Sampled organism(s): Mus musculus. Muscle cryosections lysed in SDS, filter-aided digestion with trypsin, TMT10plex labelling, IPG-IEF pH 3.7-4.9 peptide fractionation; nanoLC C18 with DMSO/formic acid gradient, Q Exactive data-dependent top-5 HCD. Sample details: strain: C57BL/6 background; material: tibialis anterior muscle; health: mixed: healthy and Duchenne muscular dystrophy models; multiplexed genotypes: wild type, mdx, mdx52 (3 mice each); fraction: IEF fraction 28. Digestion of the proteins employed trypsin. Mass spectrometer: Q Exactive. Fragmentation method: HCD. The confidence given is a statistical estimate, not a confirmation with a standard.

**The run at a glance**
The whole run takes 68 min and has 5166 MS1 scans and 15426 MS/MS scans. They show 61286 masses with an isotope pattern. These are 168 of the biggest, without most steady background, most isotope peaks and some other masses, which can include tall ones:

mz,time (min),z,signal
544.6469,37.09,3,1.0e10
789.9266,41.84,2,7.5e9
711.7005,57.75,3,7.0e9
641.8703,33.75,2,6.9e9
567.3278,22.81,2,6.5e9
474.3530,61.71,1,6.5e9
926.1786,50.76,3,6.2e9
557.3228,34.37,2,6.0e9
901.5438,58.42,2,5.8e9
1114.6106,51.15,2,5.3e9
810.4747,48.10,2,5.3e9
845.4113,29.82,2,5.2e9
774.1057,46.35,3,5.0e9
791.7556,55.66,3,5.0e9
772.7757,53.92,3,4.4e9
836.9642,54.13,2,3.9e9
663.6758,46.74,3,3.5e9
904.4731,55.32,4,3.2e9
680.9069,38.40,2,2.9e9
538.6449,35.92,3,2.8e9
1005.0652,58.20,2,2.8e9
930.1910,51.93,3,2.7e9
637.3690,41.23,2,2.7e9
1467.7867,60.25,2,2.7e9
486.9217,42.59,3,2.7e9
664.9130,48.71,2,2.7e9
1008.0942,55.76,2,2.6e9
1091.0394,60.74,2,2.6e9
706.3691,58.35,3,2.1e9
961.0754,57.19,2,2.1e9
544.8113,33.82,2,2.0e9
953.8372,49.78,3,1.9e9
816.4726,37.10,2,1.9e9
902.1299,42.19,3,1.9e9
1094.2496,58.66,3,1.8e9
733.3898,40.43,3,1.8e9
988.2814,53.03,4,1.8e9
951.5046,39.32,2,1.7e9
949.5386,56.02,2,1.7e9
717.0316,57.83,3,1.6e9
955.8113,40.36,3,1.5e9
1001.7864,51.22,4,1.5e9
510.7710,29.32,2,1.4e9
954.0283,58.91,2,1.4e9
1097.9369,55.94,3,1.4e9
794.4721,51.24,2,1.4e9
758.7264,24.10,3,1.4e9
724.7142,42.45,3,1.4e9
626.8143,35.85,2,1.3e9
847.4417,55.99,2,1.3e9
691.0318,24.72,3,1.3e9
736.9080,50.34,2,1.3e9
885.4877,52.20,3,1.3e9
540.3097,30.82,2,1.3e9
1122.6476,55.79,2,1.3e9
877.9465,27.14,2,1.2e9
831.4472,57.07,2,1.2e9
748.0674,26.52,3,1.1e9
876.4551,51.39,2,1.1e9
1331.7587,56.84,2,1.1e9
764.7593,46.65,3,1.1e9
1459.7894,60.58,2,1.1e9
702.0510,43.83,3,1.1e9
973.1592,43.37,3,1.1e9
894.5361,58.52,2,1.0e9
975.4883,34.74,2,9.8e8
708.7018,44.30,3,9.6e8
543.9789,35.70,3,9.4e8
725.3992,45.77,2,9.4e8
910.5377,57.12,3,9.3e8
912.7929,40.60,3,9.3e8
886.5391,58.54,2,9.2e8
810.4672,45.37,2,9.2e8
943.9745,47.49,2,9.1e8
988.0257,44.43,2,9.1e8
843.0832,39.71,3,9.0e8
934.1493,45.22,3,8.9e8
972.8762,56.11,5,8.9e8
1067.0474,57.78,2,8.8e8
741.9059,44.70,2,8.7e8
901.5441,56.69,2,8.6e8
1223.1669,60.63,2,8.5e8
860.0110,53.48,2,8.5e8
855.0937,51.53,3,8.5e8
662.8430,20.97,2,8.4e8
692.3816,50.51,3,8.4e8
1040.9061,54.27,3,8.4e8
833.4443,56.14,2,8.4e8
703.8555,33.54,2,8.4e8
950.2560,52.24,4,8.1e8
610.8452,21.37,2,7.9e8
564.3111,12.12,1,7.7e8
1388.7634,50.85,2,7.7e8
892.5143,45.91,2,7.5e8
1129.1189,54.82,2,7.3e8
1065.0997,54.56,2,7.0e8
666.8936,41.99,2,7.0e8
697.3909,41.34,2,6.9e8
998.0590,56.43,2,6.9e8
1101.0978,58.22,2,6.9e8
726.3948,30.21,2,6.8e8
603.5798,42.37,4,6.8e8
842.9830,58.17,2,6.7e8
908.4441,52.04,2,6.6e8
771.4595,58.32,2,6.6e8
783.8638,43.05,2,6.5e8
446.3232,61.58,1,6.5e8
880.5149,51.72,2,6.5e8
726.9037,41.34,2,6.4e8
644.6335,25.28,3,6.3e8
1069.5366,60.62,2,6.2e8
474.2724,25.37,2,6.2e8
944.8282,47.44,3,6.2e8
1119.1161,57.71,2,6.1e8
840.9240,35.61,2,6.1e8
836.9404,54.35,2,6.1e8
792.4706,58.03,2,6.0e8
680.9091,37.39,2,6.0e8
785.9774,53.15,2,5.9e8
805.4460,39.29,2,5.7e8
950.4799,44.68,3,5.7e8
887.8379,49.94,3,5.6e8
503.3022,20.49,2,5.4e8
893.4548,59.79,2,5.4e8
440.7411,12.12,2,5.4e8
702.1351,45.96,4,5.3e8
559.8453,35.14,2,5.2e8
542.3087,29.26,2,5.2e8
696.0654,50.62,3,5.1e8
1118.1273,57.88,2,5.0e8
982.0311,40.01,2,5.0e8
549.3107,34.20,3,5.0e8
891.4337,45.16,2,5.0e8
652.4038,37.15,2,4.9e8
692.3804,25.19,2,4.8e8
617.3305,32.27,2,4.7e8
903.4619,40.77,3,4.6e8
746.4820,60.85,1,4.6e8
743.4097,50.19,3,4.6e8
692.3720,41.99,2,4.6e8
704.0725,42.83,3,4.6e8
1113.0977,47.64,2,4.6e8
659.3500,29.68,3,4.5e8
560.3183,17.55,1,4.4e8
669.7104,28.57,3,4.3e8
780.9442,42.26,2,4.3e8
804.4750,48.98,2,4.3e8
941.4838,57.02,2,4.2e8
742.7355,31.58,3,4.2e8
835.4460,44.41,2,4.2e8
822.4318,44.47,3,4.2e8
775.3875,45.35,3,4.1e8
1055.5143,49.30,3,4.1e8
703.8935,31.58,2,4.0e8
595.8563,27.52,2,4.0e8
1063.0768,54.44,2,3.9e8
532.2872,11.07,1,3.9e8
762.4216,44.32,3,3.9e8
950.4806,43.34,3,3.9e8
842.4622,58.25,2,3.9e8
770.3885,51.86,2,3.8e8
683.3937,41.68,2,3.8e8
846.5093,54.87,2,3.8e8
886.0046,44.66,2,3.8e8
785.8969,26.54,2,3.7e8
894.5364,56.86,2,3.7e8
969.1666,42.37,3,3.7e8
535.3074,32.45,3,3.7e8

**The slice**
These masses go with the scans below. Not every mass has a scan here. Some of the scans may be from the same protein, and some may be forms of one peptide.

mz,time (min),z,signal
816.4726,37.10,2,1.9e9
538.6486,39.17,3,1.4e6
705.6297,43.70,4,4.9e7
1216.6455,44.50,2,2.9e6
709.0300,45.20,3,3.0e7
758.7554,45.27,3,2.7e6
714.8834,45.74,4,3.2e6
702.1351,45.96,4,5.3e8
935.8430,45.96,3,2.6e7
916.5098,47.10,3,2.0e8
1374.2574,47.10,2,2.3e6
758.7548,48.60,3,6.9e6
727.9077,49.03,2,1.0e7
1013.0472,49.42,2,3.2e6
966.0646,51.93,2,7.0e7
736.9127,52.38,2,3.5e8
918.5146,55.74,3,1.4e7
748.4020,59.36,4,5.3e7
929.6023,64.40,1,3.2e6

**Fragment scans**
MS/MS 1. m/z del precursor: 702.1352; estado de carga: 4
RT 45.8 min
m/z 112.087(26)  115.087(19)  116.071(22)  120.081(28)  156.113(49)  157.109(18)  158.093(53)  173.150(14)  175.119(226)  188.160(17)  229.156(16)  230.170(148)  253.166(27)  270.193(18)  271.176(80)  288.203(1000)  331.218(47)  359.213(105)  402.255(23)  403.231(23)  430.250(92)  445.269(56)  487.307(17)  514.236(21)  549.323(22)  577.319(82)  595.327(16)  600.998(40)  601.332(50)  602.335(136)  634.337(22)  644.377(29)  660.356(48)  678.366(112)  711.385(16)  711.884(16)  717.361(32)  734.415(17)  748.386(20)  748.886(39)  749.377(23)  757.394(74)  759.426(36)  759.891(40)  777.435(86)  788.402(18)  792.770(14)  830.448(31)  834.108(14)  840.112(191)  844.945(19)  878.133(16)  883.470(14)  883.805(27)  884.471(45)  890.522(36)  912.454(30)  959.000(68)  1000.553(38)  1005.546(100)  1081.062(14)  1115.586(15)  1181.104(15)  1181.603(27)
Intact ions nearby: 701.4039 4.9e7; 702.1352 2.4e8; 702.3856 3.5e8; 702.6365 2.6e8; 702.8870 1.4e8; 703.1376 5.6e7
Proposed sequence: [TMT6plex]-EAFTVIDQNRDGIIDK[TMT6plex]EDLR [0.99]
Protein: Myosin regulatory light chain 11 (Myl11, P97457)
Assigned peaks: 112.087 = immonium R-NH3; 120.081 = immonium F; 157.109 = y1-H2O; 158.093 = y1-NH3; 175.119 = y1; 230.170 = whole tag; 270.193 = y2-H2O; 271.176 = y2-NH3; 288.203 = y2; 331.218 = a1; 359.213 = b1; 402.255 = a2; 403.231 = y3; 430.250 = b2; 445.269 = y5^2+; 487.307 = internal K[TMT6plex]E; 514.236 = internal DQNR; 549.323 = a3; 577.319 = b3; 600.998 = y13^3+; 601.332 = y13^3+ 13C; 602.335 = internal DK[TMT6plex]E; 644.377 = y9^2+; 660.356 = b4-H2O; 678.366 = b4; 717.361 = internal DK[TMT6plex]ED; 759.426 = b5-H2O; 759.891 = b11^2+; 777.435 = b5; 788.402 = b12^2+; 792.770 = y18^3+; 840.112 = b18^3+; 844.945 = b13^2+; 890.522 = b6; 959.000 = b15^2+; 1005.546 = b7; 1115.586 = b8-H2O

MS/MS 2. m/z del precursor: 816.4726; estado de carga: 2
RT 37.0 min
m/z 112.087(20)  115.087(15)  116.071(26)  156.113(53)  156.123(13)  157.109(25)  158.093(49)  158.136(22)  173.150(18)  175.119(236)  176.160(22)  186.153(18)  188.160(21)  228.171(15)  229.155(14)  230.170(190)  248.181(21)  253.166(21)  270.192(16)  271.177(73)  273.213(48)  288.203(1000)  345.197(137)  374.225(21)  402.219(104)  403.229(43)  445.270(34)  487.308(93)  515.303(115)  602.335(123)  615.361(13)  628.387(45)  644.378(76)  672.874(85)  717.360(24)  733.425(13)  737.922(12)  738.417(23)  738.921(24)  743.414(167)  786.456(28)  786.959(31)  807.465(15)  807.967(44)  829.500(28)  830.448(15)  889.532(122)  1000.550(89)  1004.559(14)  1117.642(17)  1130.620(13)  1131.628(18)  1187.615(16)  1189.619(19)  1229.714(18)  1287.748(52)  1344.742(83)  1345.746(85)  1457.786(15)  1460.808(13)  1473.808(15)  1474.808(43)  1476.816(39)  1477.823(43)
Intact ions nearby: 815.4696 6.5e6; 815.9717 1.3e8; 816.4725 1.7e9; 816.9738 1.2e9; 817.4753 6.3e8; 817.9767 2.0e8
Relative to scan 1, the neutral mass is about 1173.58 Da lighter. Recurring here: scan 1's y1, y2, y3, y5^2+ and y9^2+.
Proposed sequence: [TMT6plex]-DGIIDK[TMT6plex]EDLR [0.99]
Protein: Myosin regulatory light chain 11 (Myl11, P97457)
Assigned peaks: 112.087 = immonium R-NH3; 157.109 = y1-H2O; 158.093 = y1-NH3; 175.119 = y1; 230.170 = whole tag; 270.192 = y2-H2O; 271.177 = y2-NH3; 288.203 = y2; 345.197 = b1; 374.225 = a2; 402.219 = b2; 403.229 = y3; 445.270 = y5^2+; 487.308 = a3; 515.303 = b3; 602.335 = internal DK[TMT6plex]E; 615.361 = b7^2+; 628.387 = b4; 644.378 = y9^2+; 672.874 = b8^2+; 717.360 = internal DK[TMT6plex]ED; 743.414 = b5; 807.465 = prec-H2O^2+; 889.532 = y5; 1004.559 = y6; 1117.642 = y7; 1229.714 = b7; 1287.748 = y9; 1344.742 = b8; 1345.746 = b8 13C

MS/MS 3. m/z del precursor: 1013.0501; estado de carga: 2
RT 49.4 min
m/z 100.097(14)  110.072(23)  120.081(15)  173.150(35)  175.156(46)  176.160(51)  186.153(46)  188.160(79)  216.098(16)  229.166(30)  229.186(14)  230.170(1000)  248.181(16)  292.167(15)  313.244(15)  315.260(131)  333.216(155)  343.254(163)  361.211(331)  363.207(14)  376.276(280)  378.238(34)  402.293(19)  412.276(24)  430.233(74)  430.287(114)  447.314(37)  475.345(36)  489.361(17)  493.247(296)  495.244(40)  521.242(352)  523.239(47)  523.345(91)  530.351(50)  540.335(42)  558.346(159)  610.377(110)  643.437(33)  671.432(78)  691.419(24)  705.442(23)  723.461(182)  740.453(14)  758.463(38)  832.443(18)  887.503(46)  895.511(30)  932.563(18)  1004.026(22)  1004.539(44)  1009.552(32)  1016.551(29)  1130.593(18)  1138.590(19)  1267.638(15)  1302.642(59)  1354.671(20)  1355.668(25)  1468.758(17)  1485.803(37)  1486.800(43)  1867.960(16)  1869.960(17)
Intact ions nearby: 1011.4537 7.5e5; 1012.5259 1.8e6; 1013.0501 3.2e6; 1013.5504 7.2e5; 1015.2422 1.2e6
Proposed sequence: [TMT6plex]-ISQLSEENGDLSFK[TMT6plex] [0.99]
Protein: Nuclear mitotic apparatus protein 1 (Numa1, E9Q7G0)
Assigned peaks: 120.081 = immonium F; 230.170 = whole tag; 315.260 = a1; 343.254 = b1; 376.276 = y1; 402.293 = a2; 412.276 = b2-H2O; 430.287 = b2; 523.345 = y2; 530.351 = a3; 540.335 = b3-H2O; 558.346 = b3; 610.377 = y3; 643.437 = a4; 671.432 = b4; 723.461 = y4; 740.453 = b5-H2O; 758.463 = b5; 887.503 = b6; 895.511 = y6; 1004.539 = prec-NH3^2+; 1009.552 = y7; 1016.551 = b7; 1130.593 = b8; 1138.590 = y8; 1267.638 = y9; 1302.642 = b10; 1354.671 = y10; 1355.668 = y10 13C

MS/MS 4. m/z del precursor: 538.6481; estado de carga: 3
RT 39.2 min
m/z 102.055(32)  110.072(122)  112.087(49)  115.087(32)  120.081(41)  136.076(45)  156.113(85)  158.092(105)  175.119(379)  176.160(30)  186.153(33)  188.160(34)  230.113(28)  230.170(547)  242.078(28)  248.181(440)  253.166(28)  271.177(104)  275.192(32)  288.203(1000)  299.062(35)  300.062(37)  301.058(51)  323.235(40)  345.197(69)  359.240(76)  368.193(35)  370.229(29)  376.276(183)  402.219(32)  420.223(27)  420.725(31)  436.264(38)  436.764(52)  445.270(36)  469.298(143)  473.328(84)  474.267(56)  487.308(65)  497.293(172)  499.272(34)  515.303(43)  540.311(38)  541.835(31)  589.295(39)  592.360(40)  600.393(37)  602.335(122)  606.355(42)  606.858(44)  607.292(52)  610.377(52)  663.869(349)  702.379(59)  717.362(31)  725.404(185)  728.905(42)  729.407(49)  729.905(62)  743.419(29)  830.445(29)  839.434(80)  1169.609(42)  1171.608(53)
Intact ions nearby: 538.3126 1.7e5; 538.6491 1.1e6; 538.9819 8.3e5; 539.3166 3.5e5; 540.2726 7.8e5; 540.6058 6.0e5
Proposed sequence: [TMT6plex]-DGIID[Dehydrated]K[TMT6plex]EDLR [0.35]
Protein: Myosin regulatory light chain 11 (Myl11, P97457), if the peptide is right
Assigned peaks: 102.055 = immonium E; 112.087 = immonium R-NH3; 158.092 = y1-NH3; 175.119 = y1; 230.170 = whole tag; 271.177 = y2-NH3; 288.203 = y2; 345.197 = b1; 402.219 = b2; 436.264 = y5-H2O^2+; 445.270 = y5^2+; 487.308 = a3; 497.293 = b3-H2O; 515.303 = b3; 541.835 = b6^2+; 602.335 = internal K[TMT6plex]ED; 606.355 = b7^2+; 606.858 = y8^2+; 610.377 = b4-H2O; 663.869 = b8^2+; 725.404 = b5

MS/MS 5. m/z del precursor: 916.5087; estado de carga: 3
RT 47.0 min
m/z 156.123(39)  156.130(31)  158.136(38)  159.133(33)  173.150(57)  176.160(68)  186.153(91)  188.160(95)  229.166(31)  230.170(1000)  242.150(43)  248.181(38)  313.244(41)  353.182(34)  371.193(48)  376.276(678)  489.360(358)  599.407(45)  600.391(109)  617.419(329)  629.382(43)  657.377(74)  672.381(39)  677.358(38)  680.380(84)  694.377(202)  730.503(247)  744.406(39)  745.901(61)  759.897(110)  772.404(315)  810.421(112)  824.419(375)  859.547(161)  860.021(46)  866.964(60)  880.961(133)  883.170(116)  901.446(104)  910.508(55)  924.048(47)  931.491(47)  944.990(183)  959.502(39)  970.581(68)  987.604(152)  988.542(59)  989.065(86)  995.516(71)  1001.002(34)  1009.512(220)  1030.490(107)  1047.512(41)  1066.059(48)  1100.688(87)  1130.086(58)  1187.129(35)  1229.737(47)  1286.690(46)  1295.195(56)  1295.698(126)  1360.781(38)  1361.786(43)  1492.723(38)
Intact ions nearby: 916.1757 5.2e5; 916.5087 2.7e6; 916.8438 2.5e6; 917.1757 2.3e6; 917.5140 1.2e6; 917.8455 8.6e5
Proposed sequence: [TMT6plex]-AQK[Succinyl]DEEK[TMT6plex]MEIQEIQLK[TMT6plex] [0.90]
Protein: Tropomyosin alpha-1 chain (Tpm1, P58771)
Assigned peaks: 230.170 = whole tag; 242.150 = internal IQ; 353.182 = internal EIQ-H2O; 371.193 = internal EIQ; 376.276 = y1; 489.360 = y2; 599.407 = y3-H2O; 600.391 = y3-NH3; 617.419 = y3; 629.382 = a3; 657.377 = b3; 672.381 = y9-NH3^2+; 694.377 = b7^2+; 730.503 = y4; 744.406 = a4; 759.897 = b8^2+; 772.404 = b4; 824.419 = b9^2+; 859.547 = y5; 880.961 = b10^2+; 901.446 = b5; 910.508 = prec-H2O^3+; 924.048 = y11^2+; 944.990 = b11^2+; 970.581 = y6-NH3; 987.604 = y6; 1001.002 = b12-NH3^2+; 1009.512 = b12^2+; 1030.490 = b6; 1066.059 = b13^2+; 1100.688 = y7; 1130.086 = b14^2+; 1229.737 = y8; 1360.781 = y9; 1361.786 = y9 13C

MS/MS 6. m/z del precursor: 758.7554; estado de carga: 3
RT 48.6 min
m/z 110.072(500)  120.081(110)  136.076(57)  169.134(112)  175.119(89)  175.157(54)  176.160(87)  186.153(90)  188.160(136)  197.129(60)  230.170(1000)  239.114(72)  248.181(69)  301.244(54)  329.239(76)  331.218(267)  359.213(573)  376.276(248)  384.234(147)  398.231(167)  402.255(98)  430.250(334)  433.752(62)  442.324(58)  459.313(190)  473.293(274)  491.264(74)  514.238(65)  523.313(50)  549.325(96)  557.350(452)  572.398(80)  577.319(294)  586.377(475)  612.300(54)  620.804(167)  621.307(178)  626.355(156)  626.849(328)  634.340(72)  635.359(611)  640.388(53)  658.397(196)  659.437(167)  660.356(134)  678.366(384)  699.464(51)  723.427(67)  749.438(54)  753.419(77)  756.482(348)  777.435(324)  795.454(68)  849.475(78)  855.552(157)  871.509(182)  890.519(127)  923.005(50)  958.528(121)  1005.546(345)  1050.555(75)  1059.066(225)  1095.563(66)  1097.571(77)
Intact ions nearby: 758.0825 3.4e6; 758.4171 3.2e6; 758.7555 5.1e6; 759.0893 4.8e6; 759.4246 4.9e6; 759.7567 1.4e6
Compared with scan 1, the neutral mass is about 531.27 Da lighter. The peaks in common include scan 1's b1, b2, b3, b4, b5, b6 and b7.
Proposed sequence: [TMT6plex]-EAFTVIDQNRDGIID[Dehydrated]K[TMT6plex] [0.90]
Protein: Myosin regulatory light chain 11 (Myl11, P97457)
Assigned peaks: 120.081 = immonium F; 230.170 = whole tag; 331.218 = a1; 359.213 = b1; 376.276 = y1; 402.255 = a2; 430.250 = b2; 473.293 = y2; 514.238 = internal DQNR; 549.325 = a3; 577.319 = b3; 586.377 = y3; 626.355 = y9-H2O^2+; 626.849 = y9-NH3^2+; 635.359 = y9^2+; 660.356 = b4-H2O; 678.366 = b4; 699.464 = y4; 749.438 = a5; 756.482 = y5; 777.435 = b5; 849.475 = y13^2+; 871.509 = y6; 890.519 = b6; 923.005 = y14^2+; 958.528 = y15^2+; 1005.546 = b7

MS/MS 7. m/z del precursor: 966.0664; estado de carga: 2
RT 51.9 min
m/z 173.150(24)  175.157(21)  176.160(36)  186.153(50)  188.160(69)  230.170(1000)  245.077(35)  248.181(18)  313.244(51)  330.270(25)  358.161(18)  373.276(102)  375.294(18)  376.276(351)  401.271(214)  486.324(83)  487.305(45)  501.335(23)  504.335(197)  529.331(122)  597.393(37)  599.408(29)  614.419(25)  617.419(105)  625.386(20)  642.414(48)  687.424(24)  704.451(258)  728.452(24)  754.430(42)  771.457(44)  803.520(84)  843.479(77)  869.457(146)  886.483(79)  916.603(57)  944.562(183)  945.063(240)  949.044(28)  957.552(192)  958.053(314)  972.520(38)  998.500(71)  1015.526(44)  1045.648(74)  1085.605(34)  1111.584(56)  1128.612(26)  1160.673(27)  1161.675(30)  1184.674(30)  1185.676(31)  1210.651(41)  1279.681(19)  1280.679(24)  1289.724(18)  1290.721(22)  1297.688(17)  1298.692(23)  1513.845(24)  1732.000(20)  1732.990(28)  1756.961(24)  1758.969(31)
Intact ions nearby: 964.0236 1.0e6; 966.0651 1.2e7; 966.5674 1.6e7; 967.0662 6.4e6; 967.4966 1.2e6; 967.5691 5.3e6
Proposed sequence: [TMT6plex]-AK[Succinyl]LEDELVSLQK[TMT6plex] [0.90]
Protein: a variant or close relative of Tropomyosin alpha-1 chain (Tpm1, P58771)
Assigned peaks: 230.170 = whole tag; 358.161 = internal LED; 376.276 = y1; 486.324 = y2-H2O; 487.305 = y2-NH3; 504.335 = y2; 599.408 = y3-H2O; 617.419 = y3; 687.424 = y4-NH3; 704.451 = y4; 803.520 = y5; 869.457 = b5-NH3; 886.483 = b5; 916.603 = y6; 957.552 = prec-NH3^2+; 958.053 = prec-NH3^2+ 13C; 998.500 = b6-NH3; 1015.526 = b6; 1045.648 = y7; 1111.584 = b7-NH3; 1128.612 = b7; 1160.673 = y8; 1161.675 = y8 13C; 1210.651 = b8-NH3; 1289.724 = y9; 1290.721 = y9 13C; 1297.688 = b9-NH3; 1298.692 = b9-NH3 13C

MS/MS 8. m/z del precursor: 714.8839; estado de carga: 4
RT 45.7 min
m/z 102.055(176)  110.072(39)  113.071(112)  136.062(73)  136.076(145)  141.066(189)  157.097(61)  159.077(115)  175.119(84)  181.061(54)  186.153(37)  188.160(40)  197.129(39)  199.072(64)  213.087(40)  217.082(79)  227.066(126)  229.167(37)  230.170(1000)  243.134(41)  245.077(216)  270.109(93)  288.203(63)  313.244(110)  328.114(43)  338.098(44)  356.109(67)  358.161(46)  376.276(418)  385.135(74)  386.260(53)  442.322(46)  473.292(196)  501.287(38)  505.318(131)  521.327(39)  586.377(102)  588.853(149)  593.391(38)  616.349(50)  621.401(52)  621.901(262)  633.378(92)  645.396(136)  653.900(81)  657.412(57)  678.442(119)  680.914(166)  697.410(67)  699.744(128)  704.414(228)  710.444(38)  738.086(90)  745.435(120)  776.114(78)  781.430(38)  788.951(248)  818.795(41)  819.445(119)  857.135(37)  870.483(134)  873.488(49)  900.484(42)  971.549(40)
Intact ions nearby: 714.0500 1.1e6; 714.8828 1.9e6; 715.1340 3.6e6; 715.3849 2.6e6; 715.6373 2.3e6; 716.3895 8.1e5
Proposed sequence: GTEDELDK[TMT6plex]YSEALK[TMT6plex]DAQEK[TMT6plex] [0.99]
Protein: Tropomyosin alpha-1 chain (Tpm1, P58771) (or a close relative)
Assigned peaks: 102.055 = immonium E; 136.076 = immonium Y; 141.066 = b2-H2O; 159.077 = b2; 199.072 = internal SE-H2O; 217.082 = internal SE; 227.066 = internal ED-H2O; 230.170 = whole tag; 243.134 = internal EL; 245.077 = internal ED; 270.109 = b3-H2O; 358.161 = internal DEL; 376.276 = y1; 385.135 = b4-H2O; 473.292 = internal DK[TMT6plex]; 505.318 = y2; 521.327 = internal K[TMT6plex]Y; 586.377 = internal LDK[TMT6plex]; 588.853 = y6^2+; 616.349 = y3-NH3; 633.378 = y3; 645.396 = y7^2+; 657.412 = internal ALK[TMT6plex]D; 680.914 = y8^2+; 699.744 = y12^3+; 704.414 = y4; 738.086 = y13^3+; 745.435 = y9^2+; 788.951 = y10^2+; 818.795 = y15^3+; 819.445 = y5; 857.135 = y16^3+; 870.483 = y11^2+

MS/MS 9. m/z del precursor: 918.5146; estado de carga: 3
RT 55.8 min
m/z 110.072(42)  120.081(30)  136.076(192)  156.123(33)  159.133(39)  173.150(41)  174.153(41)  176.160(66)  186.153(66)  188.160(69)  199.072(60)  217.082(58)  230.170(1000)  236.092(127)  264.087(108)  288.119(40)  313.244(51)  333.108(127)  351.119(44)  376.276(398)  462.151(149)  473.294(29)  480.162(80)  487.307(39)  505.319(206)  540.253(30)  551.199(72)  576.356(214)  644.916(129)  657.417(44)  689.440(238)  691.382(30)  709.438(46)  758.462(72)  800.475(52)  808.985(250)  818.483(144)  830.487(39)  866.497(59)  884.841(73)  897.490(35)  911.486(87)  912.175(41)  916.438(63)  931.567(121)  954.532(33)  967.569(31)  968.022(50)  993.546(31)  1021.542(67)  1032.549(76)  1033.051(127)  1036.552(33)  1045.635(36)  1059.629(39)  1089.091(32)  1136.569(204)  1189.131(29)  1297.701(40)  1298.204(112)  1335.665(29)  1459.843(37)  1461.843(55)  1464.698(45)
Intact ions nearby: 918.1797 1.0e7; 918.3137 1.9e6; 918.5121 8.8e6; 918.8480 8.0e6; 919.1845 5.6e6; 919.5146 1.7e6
Proposed sequence: [TMT6plex]-YSEALK[Succinyl]DAQEK[TMT6plex]LELAEK[TMT6plex] with an M+1 precursor [0.90]
Protein: Tropomyosin alpha-1 chain (Tpm1, P58771) (or a close relative)
Assigned peaks: 136.076 = immonium Y; 199.072 = internal SE-H2O; 217.082 = internal SE; 230.170 = whole tag; 288.119 = internal SEA; 376.276 = y1; 487.307 = y2-H2O; 505.319 = y2; 576.356 = y3; 644.916 = y7^2+; 689.440 = y4; 709.438 = y8^2+; 800.475 = y5-H2O; 808.985 = y10^2+; 818.483 = y5; 866.497 = y11^2+; 911.486 = b11^2+; 912.175 = prec-H2O^3+; 931.567 = y6; 968.022 = b12^2+; 993.546 = a6; 1021.542 = b6; 1032.549 = b13^2+; 1033.051 = b13^2+ 13C; 1089.091 = b14^2+; 1136.569 = b7; 1189.131 = b16^2+; 1335.665 = b9; 1464.698 = b10

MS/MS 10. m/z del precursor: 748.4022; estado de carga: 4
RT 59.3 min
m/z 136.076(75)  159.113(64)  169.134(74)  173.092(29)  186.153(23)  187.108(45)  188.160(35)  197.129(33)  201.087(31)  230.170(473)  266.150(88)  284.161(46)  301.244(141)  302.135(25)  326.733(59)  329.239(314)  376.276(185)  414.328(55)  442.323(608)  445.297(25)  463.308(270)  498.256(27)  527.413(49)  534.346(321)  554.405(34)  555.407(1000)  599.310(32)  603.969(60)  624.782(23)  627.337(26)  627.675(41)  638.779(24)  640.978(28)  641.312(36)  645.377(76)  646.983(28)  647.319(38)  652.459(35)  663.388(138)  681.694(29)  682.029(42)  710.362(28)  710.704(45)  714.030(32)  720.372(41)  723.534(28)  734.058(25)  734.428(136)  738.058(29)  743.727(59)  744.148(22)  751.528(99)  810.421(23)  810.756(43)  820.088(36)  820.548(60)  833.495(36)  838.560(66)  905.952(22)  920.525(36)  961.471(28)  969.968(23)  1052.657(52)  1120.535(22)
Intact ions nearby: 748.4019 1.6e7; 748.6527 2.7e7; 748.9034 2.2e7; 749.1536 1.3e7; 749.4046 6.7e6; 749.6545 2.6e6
Proposed sequence: [TMT6plex]-VILPVSVDEYQVGQLYSVAEASK[TMT6plex] with a calcium ion in place of two protons (+37.947 Da) (unlocalised) [0.90]
Protein: Phosphatidylinositol transfer protein alpha isoform (Pitpna, P53810)
Assigned peaks: 136.076 = immonium Y; 159.113 = internal VS-CO; 169.134 = internal PV-CO; 173.092 = internal AE-CO; 187.108 = internal VS; 197.129 = internal PV; 201.087 = internal AE; 230.170 = whole tag; 266.150 = internal PVS-H2O; 284.161 = internal PVS; 301.244 = a1; 302.135 = internal SVD; 329.239 = b1; 376.276 = y1; 414.328 = a2; 442.323 = b2; 445.297 = y2-H2O; 463.308 = y2; 498.256 = internal PVSVD; 527.413 = a3; 534.346 = y3; 555.407 = b3; 645.377 = y4-H2O; 652.459 = b4; 663.388 = y4; 723.534 = a5; 734.428 = y5; 744.148 = prec-NH3^4+; 751.528 = b5; 820.548 = b6-H2O; 833.495 = y6; 838.560 = b6; 920.525 = y7; 969.968 = y15^2+; 1052.657 = b8; 1120.535 = y18^2+

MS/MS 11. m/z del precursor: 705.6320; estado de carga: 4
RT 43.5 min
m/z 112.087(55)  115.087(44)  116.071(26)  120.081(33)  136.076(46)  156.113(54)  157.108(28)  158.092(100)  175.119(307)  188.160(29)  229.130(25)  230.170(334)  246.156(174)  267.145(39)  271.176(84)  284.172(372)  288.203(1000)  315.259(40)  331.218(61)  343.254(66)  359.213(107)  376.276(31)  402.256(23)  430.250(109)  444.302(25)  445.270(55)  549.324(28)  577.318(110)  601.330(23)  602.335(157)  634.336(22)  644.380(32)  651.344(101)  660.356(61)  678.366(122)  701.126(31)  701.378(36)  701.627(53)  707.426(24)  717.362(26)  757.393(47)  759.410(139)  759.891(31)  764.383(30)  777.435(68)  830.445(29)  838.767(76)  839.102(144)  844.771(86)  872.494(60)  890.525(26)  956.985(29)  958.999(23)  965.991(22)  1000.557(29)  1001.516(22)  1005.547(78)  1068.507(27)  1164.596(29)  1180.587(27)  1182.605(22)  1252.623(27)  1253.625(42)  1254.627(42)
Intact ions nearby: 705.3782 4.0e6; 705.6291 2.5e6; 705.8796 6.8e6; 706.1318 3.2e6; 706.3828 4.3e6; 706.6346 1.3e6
Proposed sequence: not identified

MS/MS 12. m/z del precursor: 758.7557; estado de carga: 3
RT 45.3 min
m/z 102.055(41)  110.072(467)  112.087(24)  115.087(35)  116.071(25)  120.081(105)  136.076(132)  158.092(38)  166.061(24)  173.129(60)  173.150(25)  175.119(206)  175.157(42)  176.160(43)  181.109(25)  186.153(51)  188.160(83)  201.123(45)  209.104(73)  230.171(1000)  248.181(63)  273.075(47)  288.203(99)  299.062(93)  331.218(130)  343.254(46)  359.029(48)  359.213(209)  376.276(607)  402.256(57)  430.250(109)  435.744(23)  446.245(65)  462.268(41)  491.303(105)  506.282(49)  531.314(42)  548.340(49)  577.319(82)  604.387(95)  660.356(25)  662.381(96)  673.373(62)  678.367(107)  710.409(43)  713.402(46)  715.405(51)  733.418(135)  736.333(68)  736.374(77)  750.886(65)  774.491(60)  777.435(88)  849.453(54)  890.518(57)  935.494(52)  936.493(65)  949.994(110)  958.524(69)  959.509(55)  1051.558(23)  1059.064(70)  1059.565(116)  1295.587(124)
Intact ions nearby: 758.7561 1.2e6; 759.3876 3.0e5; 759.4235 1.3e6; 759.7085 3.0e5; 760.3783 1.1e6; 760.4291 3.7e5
Proposed sequence: [TMT6plex]-EAFTVID[Dehydrated]QNRDGIIDK[TMT6plex] [0.45]; else [TMT6plex]-EAFTVIDQNRD[Dehydrated]GIIDK[TMT6plex] [0.45]
Protein: Myosin regulatory light chain 11 (Myl11, P97457)
Assigned peaks (best match): 102.055 = immonium E; 112.087 = immonium R-NH3; 120.081 = immonium F; 230.171 = whole tag; 331.218 = a1; 359.213 = b1; 376.276 = y1; 402.256 = a2; 430.250 = b2; 491.303 = y2; 577.319 = b3; 604.387 = y3; 660.356 = b4-H2O; 678.367 = b4; 750.886 = b11^2+; 774.491 = y5; 777.435 = b5; 890.518 = b6; 949.994 = b15^2+; 958.524 = y15^2+

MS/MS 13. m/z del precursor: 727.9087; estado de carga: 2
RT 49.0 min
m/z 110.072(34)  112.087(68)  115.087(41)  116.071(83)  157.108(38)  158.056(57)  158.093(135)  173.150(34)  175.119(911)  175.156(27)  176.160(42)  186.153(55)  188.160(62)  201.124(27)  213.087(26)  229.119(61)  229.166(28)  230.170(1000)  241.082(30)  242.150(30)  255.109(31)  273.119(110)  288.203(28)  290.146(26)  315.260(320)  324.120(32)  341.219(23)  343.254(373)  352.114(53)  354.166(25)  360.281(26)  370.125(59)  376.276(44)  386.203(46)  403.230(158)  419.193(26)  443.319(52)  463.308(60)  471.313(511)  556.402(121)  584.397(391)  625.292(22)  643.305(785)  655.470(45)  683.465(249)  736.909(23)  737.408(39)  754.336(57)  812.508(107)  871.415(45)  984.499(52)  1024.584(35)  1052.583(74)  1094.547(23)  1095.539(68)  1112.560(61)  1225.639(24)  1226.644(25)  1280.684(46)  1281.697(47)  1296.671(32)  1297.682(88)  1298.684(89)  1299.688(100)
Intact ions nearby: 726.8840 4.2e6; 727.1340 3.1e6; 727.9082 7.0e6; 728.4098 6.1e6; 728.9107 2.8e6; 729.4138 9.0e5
Proposed sequence: [TMT6plex]-IQLVEE[Dehydrated]ELDR [0.45]; else [TMT6plex]-IQLVEEE[Dehydrated]LDR [0.45]
Protein: Tropomyosin alpha-1 chain (Tpm1, P58771) (or a close relative)
Assigned peaks (best match): 112.087 = immonium R-NH3; 157.108 = y1-H2O; 158.093 = y1-NH3; 175.119 = y1; 201.124 = internal VE-CO; 213.087 = internal EE[Dehydrated]-CO; 229.119 = internal VE; 230.170 = whole tag; 241.082 = internal EE[Dehydrated]; 242.150 = internal QL; 273.119 = y2-NH3; 290.146 = y2; 315.260 = a1; 341.219 = internal QLV; 343.254 = b1; 352.114 = internal EE[Dehydrated]E-H2O; 354.166 = internal E[Dehydrated]EL; 370.125 = internal EE[Dehydrated]E; 386.203 = y3-NH3; 403.230 = y3; 443.319 = a2; 471.313 = b2; 556.402 = a3; 584.397 = b3; 625.292 = y5-H2O; 643.305 = y5; 655.470 = a4; 683.465 = b4; 754.336 = y6-H2O; 812.508 = b5; 871.415 = y7; 984.499 = y8; 1024.584 = a7; 1052.583 = b7; 1094.547 = y9-H2O; 1095.539 = y9-NH3; 1112.560 = y9; 1280.684 = b9; 1281.697 = b9 13C

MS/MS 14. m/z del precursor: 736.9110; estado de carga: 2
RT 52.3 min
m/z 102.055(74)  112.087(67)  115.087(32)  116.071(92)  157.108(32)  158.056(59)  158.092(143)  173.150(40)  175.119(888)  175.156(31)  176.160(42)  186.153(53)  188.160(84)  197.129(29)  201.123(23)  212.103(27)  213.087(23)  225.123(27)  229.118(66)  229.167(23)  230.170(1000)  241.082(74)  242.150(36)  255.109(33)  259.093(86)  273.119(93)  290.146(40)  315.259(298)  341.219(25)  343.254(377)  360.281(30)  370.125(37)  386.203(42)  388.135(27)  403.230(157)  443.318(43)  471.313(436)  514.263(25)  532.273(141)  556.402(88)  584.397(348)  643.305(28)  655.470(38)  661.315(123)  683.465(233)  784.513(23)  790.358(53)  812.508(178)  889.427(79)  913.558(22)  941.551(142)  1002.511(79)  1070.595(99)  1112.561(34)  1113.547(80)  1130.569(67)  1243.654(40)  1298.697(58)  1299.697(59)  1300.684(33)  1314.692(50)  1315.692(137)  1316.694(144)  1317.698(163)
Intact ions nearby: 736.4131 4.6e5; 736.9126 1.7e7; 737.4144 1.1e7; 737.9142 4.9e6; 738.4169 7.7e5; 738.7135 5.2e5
Proposed sequence: [TMT6plex]-IQLVEEELDR [0.99]
Protein: Tropomyosin alpha-1 chain (Tpm1, P58771) (or a close relative)
Assigned peaks: 102.055 = immonium E; 112.087 = immonium R-NH3; 157.108 = y1-H2O; 158.092 = y1-NH3; 175.119 = y1; 201.123 = internal VE-CO; 229.118 = internal VE; 230.170 = whole tag; 241.082 = internal EE-H2O; 242.150 = internal QL; 259.093 = internal EE; 273.119 = y2-NH3; 290.146 = y2; 315.259 = a1; 341.219 = internal QLV; 343.254 = b1; 370.125 = internal EEE-H2O; 386.203 = y3-NH3; 388.135 = internal EEE; 403.230 = y3; 443.318 = a2; 471.313 = b2; 514.263 = y4-H2O; 532.273 = y4; 556.402 = a3; 584.397 = b3; 643.305 = y5-H2O; 655.470 = a4; 661.315 = y5; 683.465 = b4; 784.513 = a5; 790.358 = y6; 812.508 = b5; 889.427 = y7; 913.558 = a6; 941.551 = b6; 1002.511 = y8; 1070.595 = b7; 1112.561 = y9-H2O; 1113.547 = y9-NH3; 1130.569 = y9; 1298.697 = b9; 1299.697 = b9 13C

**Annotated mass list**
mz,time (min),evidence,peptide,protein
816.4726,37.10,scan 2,[TMT6plex]-DGIIDK[TMT6plex]EDLR,Myl11
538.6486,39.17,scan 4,[TMT6plex]-DGIID[Dehydrated]K[TMT6plex]EDLR (only a guess),"Myl11, if the peptide is right"
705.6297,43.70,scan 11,unknown,-
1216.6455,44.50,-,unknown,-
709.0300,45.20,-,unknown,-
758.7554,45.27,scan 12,[TMT6plex]-EAFTVID[Dehydrated]QNRDGIIDK[TMT6plex] (site uncertain),Myl11
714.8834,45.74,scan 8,GTEDELDK[TMT6plex]YSEALK[TMT6plex]DAQEK[TMT6plex],Tpm1 (or a close relative)
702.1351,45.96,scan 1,[TMT6plex]-EAFTVIDQNRDGIIDK[TMT6plex]EDLR,Myl11
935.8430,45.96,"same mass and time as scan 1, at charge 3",[TMT6plex]-EAFTVIDQNRDGIIDK[TMT6plex]EDLR,Myl11
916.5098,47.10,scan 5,[TMT6plex]-AQK[Succinyl]DEEK[TMT6plex]MEIQEIQLK[TMT6plex],Tpm1
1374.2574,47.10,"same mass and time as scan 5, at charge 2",[TMT6plex]-AQK[Succinyl]DEEK[TMT6plex]MEIQEIQLK[TMT6plex],Tpm1
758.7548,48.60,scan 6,[TMT6plex]-EAFTVIDQNRDGIID[Dehydrated]K[TMT6plex],Myl11
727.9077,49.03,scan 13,[TMT6plex]-IQLVEE[Dehydrated]ELDR (site uncertain),Tpm1 (or a close relative)
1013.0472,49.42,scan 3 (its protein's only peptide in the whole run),[TMT6plex]-ISQLSEENGDLSFK[TMT6plex],Numa1 (rests on one peptide)
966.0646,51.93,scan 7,[TMT6plex]-AK[Succinyl]LEDELVSLQK[TMT6plex],a variant or close relative of Tpm1
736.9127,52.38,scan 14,[TMT6plex]-IQLVEEELDR,Tpm1 (or a close relative)
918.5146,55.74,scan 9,[TMT6plex]-YSEALK[Succinyl]DAQEK[TMT6plex]LELAEK[TMT6plex] with an M+1 precursor,Tpm1 (or a close relative)
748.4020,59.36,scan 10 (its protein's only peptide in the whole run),"[TMT6plex]-VILPVSVDEYQVGQLYSVAEASK[TMT6plex] plus a calcium ion in place of two protons (+37.947 Da), site not determined",Pitpna (rests on one peptide)
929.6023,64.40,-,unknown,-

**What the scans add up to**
- Scans 1, 2, 6 and 12: 3 peptides of Myosin regulatory light chain 11 (Myl11, P97457). These scans cover residues 32-51 of its 169 residues. Scan 4 may belong here too.
- Scans 5, 7, 8, 9, 13 and 14: 5 peptides of Tropomyosin alpha-1 chain (Tpm1, P58771) or of its close relatives.